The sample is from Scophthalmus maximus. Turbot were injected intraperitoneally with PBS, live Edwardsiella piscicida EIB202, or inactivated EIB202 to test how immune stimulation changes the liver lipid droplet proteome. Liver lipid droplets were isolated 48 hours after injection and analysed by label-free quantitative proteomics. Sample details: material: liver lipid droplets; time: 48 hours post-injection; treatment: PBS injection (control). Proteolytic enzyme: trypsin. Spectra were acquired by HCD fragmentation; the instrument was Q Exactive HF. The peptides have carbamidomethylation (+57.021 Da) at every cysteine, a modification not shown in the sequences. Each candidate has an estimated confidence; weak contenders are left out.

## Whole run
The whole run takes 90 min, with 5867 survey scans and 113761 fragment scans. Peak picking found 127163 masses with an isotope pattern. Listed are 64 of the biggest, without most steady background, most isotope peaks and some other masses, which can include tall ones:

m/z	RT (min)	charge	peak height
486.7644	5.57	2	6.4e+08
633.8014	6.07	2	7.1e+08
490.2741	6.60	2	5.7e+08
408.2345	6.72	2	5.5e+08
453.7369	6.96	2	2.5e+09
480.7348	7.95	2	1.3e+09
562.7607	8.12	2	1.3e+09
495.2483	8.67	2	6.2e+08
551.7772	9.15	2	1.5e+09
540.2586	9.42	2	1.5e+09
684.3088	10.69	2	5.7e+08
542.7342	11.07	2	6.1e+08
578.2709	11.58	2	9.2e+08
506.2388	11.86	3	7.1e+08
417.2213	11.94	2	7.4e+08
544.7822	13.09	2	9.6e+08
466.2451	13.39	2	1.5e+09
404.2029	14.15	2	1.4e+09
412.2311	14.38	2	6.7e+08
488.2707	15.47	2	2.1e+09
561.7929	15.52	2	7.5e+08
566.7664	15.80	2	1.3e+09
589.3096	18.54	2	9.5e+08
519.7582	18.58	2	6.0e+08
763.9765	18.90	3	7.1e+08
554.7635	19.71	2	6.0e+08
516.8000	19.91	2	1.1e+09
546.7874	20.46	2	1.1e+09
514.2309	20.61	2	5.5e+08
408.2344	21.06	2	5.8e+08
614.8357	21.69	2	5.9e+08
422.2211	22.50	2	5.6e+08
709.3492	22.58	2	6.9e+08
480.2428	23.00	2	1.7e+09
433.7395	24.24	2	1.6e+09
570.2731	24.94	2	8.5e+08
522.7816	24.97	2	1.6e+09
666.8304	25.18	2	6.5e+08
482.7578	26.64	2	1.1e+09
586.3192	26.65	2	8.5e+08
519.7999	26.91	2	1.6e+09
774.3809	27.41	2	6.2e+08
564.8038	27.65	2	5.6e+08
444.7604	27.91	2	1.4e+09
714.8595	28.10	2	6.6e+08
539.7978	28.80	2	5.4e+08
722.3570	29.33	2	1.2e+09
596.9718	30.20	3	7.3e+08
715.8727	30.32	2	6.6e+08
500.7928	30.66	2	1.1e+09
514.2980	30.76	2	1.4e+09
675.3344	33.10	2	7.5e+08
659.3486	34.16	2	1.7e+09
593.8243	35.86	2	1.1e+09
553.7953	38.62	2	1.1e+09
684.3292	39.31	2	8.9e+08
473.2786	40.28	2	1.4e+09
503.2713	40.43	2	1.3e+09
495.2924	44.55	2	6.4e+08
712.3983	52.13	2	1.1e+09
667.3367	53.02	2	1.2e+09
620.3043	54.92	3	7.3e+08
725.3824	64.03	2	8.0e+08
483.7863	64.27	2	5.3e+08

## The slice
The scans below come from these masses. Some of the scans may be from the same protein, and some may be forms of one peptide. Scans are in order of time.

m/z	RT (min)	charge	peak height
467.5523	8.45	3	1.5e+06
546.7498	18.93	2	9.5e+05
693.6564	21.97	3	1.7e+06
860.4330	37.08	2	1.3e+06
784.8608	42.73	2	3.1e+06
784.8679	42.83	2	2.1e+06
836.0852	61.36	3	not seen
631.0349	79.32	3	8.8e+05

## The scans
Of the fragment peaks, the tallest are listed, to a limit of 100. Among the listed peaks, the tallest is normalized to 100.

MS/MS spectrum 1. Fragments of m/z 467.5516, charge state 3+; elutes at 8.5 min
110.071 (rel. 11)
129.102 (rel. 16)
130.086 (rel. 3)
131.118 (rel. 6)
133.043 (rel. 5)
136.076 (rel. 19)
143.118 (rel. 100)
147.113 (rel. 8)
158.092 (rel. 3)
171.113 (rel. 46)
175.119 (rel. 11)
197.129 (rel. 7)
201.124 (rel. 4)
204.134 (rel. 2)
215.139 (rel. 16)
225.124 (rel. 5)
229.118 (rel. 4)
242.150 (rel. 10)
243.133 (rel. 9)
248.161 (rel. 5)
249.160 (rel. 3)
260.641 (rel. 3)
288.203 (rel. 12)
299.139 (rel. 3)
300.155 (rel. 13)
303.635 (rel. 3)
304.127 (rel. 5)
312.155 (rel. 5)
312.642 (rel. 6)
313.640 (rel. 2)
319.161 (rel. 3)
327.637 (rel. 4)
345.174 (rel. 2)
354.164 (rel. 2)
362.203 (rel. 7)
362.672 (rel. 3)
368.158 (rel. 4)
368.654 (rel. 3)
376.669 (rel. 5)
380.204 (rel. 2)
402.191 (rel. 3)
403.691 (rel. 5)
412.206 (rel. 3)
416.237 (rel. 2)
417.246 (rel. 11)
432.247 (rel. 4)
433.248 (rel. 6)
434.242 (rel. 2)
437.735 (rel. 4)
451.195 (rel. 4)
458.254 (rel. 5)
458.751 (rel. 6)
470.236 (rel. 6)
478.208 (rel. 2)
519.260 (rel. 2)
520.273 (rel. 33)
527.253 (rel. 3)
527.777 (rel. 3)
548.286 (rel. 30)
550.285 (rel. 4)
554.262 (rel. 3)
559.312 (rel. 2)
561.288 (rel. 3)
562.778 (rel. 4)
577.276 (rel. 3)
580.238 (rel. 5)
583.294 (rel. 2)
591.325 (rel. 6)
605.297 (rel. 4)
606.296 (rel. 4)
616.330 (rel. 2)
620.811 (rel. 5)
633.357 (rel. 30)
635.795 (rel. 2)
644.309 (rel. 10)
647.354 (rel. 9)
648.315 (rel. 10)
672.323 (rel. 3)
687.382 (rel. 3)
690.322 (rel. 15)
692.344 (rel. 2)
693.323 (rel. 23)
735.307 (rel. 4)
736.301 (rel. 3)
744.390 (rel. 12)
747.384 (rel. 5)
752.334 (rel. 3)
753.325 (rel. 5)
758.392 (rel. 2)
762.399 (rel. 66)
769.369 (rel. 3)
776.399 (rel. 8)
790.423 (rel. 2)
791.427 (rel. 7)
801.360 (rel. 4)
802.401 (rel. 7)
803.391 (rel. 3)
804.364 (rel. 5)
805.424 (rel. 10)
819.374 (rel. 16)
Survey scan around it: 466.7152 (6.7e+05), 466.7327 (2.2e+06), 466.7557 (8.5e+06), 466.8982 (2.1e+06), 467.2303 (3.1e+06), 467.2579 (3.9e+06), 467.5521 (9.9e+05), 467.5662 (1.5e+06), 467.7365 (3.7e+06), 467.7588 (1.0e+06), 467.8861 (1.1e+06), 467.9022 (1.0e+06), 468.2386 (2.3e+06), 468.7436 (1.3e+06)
Best match: CGEIGHVAVNCGK (prob. 90%)
Source protein: CCHC-type domain-containing protein (F2P81_011418, A0A6A4SLL9)
Annotated peaks: 147.113 is y1, 204.134 is y2, 478.208 is y4, 577.276 is y5, 648.315 is y6, 747.384 is y7, 527.777 is y10++, 620.811 is y12++, 327.637 is b6++, 129.102 is y1-H2O, 130.086 is y1-NH3, 519.260 is y10-NH3++, 583.294 is y11-H2O++, 133.043 is a1, 110.071 is H immonium
Looks chimeric with: KNHENEVMELR [z=3] - 175.119 is y1, 288.203 is y2, 380.204 is b3, 417.246 is y3, 548.286 is y4, 647.354 is y5, 752.334 is b6, 776.399 is y6

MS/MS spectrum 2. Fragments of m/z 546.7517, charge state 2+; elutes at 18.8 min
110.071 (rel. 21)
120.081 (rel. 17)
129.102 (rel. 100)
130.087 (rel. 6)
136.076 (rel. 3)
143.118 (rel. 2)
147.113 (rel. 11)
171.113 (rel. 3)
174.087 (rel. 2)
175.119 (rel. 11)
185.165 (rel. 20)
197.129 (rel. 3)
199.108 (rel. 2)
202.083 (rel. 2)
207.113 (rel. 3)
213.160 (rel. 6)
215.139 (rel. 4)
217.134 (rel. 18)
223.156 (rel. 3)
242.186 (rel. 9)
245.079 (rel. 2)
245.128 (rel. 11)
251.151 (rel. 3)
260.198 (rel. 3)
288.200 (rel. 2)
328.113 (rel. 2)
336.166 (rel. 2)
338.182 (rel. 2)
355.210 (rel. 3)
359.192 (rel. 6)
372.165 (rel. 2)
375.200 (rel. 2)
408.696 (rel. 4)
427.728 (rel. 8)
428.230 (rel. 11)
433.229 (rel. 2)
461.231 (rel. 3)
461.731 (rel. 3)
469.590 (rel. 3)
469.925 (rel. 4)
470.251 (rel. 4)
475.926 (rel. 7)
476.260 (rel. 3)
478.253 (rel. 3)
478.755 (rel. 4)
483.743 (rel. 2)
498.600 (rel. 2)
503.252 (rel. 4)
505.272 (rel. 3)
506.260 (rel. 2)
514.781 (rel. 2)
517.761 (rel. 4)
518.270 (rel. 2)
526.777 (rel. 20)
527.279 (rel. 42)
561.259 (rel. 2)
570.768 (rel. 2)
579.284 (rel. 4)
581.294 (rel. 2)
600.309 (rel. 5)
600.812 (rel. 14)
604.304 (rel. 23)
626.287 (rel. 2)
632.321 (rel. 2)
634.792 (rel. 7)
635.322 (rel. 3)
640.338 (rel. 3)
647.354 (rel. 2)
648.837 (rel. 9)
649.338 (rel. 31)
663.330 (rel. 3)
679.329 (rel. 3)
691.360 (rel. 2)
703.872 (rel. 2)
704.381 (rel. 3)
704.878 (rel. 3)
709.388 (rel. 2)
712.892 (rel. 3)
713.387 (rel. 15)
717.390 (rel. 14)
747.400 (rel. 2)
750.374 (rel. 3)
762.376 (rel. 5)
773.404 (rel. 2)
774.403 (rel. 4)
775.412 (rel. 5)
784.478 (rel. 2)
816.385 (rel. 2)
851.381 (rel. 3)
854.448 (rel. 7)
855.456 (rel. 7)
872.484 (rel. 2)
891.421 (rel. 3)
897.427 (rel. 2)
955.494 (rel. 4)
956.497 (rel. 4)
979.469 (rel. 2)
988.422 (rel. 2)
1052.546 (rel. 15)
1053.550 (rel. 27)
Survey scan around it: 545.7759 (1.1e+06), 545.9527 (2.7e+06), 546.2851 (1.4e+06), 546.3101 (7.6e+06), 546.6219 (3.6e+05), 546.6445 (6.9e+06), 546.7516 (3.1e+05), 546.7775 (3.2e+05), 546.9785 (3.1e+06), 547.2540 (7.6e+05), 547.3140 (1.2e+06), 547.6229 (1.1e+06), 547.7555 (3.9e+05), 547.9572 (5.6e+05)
Best match: NSEDMVELR (prob. 55%)
Source protein: Heterogeneous nuclear ribonucleoprotein K (F2P81_014009, A0A6A4SIJ4), if the peptide is right
Annotated peaks: 175.119 is y1, 288.200 is y2, 647.354 is y5, 762.376 is y6, 891.421 is y7, 202.083 is b2, 174.087 is a2

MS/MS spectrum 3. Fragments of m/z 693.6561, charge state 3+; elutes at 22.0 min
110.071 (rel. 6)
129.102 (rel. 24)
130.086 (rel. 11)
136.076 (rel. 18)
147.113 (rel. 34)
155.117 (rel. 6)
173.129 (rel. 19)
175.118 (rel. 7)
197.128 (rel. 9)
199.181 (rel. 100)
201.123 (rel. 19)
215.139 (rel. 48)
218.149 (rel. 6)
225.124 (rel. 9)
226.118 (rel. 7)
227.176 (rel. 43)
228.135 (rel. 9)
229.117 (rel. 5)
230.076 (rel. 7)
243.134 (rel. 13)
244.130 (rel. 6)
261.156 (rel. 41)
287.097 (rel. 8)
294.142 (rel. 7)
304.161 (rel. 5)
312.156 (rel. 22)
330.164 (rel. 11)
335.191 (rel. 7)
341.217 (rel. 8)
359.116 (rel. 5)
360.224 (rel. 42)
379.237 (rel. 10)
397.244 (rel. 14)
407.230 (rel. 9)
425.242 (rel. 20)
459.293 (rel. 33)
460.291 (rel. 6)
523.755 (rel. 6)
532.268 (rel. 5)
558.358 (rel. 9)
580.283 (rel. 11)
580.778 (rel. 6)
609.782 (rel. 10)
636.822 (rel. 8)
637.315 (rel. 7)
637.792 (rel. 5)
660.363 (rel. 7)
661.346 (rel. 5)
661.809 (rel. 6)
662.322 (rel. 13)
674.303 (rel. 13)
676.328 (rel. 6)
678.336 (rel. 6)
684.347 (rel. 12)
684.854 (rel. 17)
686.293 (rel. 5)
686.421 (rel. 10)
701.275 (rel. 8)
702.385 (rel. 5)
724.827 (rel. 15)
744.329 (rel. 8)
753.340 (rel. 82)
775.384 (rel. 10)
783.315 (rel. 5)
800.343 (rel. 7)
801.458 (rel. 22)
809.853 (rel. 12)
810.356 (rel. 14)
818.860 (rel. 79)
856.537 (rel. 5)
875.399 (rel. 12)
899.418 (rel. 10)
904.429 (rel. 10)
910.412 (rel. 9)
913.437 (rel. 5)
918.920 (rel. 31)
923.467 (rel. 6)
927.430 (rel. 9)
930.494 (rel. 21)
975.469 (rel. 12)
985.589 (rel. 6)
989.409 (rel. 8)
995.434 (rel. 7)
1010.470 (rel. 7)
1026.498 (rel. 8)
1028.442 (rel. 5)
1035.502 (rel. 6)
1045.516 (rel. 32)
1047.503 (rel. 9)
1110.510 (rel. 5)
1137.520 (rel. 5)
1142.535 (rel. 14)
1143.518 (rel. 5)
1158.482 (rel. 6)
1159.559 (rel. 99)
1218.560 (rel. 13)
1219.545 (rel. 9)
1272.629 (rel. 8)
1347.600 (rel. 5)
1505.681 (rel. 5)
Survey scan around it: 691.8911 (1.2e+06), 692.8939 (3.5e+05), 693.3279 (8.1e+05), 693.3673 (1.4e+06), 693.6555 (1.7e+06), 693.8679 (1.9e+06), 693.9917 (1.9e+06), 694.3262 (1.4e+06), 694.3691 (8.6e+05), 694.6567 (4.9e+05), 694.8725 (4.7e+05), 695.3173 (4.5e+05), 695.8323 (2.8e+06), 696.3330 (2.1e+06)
Best match: ELSIMGTEGDAAEDKNEAAK (prob. 99%)
Source protein: Signal transducer and activator of transcription (SMAX5B_016691, A0A2U9CKX3)
Annotated peaks: 147.113 is y1, 218.149 is y2, 532.268 is y5, 660.363 is y6, 775.384 is y7, 904.429 is y8, 975.469 is y9, 523.755 is y10++, 1218.560 is y12, 609.782 is y12++, 1347.600 is y13, 674.303 is y13++, 724.827 is y14++, 1505.681 is y15, 753.340 is y15++, 818.860 is y16++, 875.399 is y17++, 918.920 is y18++, 243.134 is b2, 330.164 is b3, 129.102 is y1-H2O, 130.086 is y1-NH3, 201.123 is y2-NH3, 1143.518 is y11-H2O, 744.329 is y15-H2O++, 809.853 is y16-H2O++, 810.356 is y16-NH3++, 910.412 is y18-NH3++, 225.124 is b2-H2O, 312.156 is b3-H2O, 425.242 is b4-H2O, 215.139 is a2

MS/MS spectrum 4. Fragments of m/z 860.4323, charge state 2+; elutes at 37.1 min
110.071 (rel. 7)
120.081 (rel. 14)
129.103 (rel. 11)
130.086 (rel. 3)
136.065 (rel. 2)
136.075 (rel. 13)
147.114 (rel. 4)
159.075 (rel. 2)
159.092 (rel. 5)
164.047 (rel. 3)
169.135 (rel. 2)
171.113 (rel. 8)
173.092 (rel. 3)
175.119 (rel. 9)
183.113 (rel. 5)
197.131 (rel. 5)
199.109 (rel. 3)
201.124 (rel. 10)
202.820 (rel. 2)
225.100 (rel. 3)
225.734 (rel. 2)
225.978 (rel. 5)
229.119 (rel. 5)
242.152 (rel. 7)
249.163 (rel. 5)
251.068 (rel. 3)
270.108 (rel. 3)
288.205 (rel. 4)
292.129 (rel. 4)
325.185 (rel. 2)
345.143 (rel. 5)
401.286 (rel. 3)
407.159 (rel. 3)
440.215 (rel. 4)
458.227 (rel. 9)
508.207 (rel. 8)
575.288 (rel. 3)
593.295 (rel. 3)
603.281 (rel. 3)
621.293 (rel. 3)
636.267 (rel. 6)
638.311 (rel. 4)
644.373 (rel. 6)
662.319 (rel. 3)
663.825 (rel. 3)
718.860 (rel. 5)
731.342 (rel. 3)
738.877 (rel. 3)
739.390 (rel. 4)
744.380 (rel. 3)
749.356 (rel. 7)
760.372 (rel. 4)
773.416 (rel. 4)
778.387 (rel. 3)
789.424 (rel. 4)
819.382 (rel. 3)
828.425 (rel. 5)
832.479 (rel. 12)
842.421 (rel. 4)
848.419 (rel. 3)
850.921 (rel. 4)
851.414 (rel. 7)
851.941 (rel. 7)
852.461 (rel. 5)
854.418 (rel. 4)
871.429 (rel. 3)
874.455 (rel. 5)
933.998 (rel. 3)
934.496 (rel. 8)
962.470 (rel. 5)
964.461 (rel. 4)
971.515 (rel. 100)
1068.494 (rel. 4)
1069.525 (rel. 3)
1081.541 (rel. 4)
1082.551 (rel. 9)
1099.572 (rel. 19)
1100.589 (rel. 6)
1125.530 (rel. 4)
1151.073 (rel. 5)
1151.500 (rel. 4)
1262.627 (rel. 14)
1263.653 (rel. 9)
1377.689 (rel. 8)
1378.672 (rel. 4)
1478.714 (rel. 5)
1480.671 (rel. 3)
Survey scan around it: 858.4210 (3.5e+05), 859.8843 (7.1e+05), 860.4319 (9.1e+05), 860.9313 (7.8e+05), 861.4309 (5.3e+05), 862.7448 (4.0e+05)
Best match: IGATDYQPTEQDILR (prob. 99%)
Source protein: Guanine nucleotide-binding protein G(o) subunit alpha (LOC118315465, A0A8D3E562)
Annotated peaks: 175.119 is y1, 288.205 is y2, 401.286 is y3, 644.373 is y5, 773.416 is y6, 874.455 is y7, 971.515 is y8, 1099.572 is y9, 1262.627 is y10, 1377.689 is y11, 1478.714 is y12, 171.113 is b2, 242.152 is b3, 458.227 is b5, 621.293 is b6, 749.356 is b7, 1082.551 is y9-NH3, 325.185 is b4-H2O, 440.215 is b5-H2O, 603.281 is b6-H2O, 731.342 is b7-H2O, 593.295 is a6, 851.414 is prec-H2O++, 173.092 is internal-AT, 199.109 is internal-PT, 201.124 is internal-DI-CO, 229.119 is internal-DI, 292.129 is internal-YQ, 345.143 is internal-GATD, 407.159 is internal-DYQ, 508.207 is internal-TDYQ, 136.075 is Y immonium

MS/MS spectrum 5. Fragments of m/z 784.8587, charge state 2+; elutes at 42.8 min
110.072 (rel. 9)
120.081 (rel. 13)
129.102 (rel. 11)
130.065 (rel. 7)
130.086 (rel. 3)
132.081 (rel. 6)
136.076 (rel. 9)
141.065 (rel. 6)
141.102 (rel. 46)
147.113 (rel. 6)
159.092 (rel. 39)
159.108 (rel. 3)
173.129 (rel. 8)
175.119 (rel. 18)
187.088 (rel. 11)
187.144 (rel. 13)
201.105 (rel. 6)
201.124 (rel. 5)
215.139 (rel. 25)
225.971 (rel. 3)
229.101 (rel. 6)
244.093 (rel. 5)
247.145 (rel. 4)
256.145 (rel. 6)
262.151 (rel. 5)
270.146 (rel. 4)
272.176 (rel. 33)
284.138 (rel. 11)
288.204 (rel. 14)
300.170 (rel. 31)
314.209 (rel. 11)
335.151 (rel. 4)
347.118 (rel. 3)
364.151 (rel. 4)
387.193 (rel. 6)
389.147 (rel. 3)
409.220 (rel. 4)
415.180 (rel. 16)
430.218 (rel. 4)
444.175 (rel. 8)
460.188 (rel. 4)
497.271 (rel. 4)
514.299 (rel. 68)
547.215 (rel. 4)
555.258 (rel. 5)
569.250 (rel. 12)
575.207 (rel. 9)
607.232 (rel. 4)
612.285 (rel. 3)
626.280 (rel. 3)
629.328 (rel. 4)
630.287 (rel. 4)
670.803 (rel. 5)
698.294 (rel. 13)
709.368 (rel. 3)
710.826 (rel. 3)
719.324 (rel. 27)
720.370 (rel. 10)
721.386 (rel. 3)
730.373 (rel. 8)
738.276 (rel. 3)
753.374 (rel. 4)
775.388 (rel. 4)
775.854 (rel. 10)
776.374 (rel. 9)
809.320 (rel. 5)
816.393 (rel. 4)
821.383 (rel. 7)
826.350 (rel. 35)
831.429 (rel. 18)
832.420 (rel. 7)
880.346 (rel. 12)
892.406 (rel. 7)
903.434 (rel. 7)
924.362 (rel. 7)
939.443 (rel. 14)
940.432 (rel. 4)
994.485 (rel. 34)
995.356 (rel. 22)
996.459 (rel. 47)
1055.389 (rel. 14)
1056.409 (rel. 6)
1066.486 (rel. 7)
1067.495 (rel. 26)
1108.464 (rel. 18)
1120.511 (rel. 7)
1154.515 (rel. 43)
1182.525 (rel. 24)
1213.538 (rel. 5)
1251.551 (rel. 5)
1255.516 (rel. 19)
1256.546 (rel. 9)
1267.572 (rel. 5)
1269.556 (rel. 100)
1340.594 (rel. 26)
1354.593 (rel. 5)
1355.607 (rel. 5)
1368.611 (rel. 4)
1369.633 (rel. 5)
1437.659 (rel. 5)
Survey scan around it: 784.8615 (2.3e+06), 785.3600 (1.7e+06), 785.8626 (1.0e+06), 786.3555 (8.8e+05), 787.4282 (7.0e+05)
Best match: LWSDAGIQECFSR (prob. 99%)
Source protein: Guanine nucleotide-binding protein G(o) subunit alpha (LOC118315465, A0A8D3E562)
Annotated peaks: 175.119 is y1, 262.151 is y2, 409.220 is y3, 569.250 is y4, 698.294 is y5, 826.350 is y6, 939.443 is y7, 996.459 is y8, 1067.495 is y9, 1182.525 is y10, 1269.556 is y11, 300.170 is b2, 630.287 is b6, 809.320 is y6-NH3, 1251.551 is y11-H2O, 626.280 is y11-H2O++, 555.258 is b5-H2O, 612.285 is b6-H2O, 272.176 is a2, 775.854 is prec-H2O++, 244.093 is internal-DAG, 389.147 is internal-WSD, 120.081 is F immonium, 159.092 is W immonium
Looks chimeric with: MPWCYTTDPEIR [z=2] - 229.101 is b2, 288.204 is y2, 415.180 is b3, 514.299 is y4, 575.207 is b4, 629.328 is y5, 730.373 is y6, 738.276 is b5, 994.485 is y8, 1154.515 is y9, 1340.594 is y10

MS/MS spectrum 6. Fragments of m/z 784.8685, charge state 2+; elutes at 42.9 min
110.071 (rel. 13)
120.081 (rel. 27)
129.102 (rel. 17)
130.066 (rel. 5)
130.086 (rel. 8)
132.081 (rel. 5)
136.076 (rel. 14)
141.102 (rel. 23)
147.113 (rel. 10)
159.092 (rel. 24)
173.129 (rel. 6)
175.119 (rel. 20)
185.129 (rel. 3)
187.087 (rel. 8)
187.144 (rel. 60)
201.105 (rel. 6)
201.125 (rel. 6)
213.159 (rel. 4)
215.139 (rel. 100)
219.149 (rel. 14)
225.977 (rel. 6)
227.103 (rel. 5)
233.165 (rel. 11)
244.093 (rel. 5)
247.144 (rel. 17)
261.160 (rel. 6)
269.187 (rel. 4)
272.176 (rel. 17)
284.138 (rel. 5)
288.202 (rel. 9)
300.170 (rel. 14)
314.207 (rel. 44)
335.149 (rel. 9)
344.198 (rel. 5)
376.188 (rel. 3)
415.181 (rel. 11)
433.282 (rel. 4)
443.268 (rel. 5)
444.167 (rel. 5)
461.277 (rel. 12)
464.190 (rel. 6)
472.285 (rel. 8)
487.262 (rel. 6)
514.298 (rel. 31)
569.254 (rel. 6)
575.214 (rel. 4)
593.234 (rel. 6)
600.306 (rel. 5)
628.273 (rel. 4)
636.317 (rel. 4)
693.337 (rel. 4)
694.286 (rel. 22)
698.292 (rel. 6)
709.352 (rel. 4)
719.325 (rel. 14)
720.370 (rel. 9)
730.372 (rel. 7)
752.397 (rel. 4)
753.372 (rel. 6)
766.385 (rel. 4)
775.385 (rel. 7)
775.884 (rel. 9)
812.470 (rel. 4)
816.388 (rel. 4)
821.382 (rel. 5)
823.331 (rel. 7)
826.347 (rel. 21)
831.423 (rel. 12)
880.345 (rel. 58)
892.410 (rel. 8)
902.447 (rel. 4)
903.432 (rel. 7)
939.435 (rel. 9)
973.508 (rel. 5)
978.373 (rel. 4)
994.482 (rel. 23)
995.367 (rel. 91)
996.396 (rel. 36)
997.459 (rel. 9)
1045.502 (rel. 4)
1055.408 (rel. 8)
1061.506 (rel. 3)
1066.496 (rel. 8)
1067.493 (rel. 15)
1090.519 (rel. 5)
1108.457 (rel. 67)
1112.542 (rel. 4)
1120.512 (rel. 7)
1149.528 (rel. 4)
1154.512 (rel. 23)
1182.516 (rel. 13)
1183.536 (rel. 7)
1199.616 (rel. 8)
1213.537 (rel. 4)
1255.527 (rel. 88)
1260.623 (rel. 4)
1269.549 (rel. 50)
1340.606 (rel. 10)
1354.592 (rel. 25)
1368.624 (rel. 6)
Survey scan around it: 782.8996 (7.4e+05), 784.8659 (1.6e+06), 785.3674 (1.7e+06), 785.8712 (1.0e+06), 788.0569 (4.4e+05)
Same precursor as scan 5 and at about the same time. The peaks in common include scan 5's y1, y4, y5, y6, y7, y9, y10 and y11.
Best match: LWSDAGIQECFSR (prob. 90%)
Source protein: Guanine nucleotide-binding protein G(o) subunit alpha (LOC118315465, A0A8D3E562)
Annotated peaks: 175.119 is y1, 569.254 is y4, 698.292 is y5, 826.347 is y6, 939.435 is y7, 1067.493 is y9, 1182.516 is y10, 1269.549 is y11, 300.170 is b2, 272.176 is a2, 120.081 is F immonium, 159.092 is W immonium
Looks chimeric with: MPWCYTTDPEIR [z=2] - 288.202 is y2, 415.181 is b3, 514.298 is y4, 575.214 is b4, 730.372 is y6, 831.423 is y7, 994.482 is y8, 1154.512 is y9

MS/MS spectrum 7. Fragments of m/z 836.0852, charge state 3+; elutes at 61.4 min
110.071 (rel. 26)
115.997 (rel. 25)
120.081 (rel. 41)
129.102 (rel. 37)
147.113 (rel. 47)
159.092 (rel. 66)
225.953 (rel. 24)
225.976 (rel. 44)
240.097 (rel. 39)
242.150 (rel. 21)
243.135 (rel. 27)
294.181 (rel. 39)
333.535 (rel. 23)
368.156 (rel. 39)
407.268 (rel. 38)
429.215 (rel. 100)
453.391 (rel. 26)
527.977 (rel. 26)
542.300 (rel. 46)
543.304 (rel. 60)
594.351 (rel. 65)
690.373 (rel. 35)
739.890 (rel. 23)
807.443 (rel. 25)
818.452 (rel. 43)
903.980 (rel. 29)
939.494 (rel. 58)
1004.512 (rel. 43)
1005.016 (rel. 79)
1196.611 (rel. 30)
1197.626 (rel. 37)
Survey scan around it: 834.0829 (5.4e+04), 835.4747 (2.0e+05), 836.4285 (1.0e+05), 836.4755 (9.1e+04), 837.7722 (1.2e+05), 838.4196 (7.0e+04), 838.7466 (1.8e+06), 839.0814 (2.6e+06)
Best match: no reliable match

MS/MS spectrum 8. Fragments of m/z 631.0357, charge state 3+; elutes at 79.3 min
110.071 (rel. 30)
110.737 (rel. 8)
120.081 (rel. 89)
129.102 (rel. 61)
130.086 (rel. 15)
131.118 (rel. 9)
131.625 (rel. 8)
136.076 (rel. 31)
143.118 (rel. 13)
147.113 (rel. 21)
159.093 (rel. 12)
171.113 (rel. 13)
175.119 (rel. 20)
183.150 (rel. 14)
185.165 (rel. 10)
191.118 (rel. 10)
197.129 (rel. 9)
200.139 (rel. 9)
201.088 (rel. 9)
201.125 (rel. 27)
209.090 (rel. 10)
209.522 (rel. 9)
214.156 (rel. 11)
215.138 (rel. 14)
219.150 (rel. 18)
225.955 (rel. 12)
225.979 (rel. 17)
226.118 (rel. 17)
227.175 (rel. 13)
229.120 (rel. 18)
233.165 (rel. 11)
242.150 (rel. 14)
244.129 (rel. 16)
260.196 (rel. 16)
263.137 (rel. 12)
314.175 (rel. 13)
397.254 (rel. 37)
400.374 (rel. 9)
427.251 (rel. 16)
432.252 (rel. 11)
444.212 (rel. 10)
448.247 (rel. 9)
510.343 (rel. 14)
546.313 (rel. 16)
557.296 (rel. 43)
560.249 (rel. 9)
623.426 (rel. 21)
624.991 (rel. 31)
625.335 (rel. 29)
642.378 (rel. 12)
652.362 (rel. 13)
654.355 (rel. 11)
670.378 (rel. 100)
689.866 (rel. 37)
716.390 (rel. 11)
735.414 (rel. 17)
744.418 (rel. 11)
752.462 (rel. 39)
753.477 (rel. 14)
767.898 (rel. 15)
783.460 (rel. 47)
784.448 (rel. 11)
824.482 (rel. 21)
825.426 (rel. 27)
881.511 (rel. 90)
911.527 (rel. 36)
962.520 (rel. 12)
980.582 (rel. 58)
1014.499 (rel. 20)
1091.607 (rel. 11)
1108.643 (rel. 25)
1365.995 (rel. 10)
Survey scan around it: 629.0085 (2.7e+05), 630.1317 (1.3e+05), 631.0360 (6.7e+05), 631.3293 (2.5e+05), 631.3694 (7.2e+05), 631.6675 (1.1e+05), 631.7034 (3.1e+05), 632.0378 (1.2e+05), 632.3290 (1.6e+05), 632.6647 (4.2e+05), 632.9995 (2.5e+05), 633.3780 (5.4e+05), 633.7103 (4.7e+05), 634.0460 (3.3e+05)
Best match: DKAEILLQVEELLHIK (prob. 99%)
Source protein: Heterogeneous nuclear ribonucleoprotein K (F2P81_014009, A0A6A4SIJ4)
Annotated peaks: 147.113 is y1, 260.196 is y2, 397.254 is y3, 510.343 is y4, 623.426 is y5, 752.462 is y6, 881.511 is y7, 980.582 is y8, 1108.643 is y9, 824.482 is y14++, 244.129 is b2, 444.212 is b4, 557.296 is b5, 670.378 is b6, 783.460 is b7, 911.527 is b8, 129.102 is y1-H2O, 130.086 is y1-NH3, 432.252 is y7-H2O++, 1091.607 is y9-NH3, 546.313 is y9-NH3++, 226.118 is b2-H2O, 652.362 is b6-H2O, 200.139 is internal-KA, 201.088 is internal-AE, 201.125 is internal-VE-CO, 214.156 is internal-LQ-CO, 227.175 is internal-IL, 229.120 is internal-VE, 242.150 is internal-LQ, 110.071 is H immonium

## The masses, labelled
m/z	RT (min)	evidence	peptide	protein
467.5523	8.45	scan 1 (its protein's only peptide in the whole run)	CGEIGHVAVNCGK	CCHC-type domain-containing protein (A0A6A4SLL9) (rests on one peptide)
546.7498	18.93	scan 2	NSEDMVELR (uncertain)	Heterogeneous nuclear ribonucleoprotein K (A0A6A4SIJ4), if the peptide is right
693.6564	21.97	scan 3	ELSIMGTEGDAAEDKNEAAK	Signal transducer and activator of transcription (A0A2U9CKX3)
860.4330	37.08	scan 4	IGATDYQPTEQDILR	Guanine nucleotide-binding protein G(o) subunit alpha (A0A8D3E562)
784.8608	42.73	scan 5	LWSDAGIQECFSR	Guanine nucleotide-binding protein G(o) subunit alpha (A0A8D3E562)
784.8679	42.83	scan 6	LWSDAGIQECFSR	Guanine nucleotide-binding protein G(o) subunit alpha (A0A8D3E562)
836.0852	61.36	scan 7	unassigned	-
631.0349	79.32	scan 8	DKAEILLQVEELLHIK	Heterogeneous nuclear ribonucleoprotein K (A0A6A4SIJ4)

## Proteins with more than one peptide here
- Scans 4, 5 and 6: 2 peptides of Guanine nucleotide-binding protein G(o) subunit alpha (LOC118315465, A0A8D3E562). These scans cover residues 201-213 and 233-247 of its 424 residues.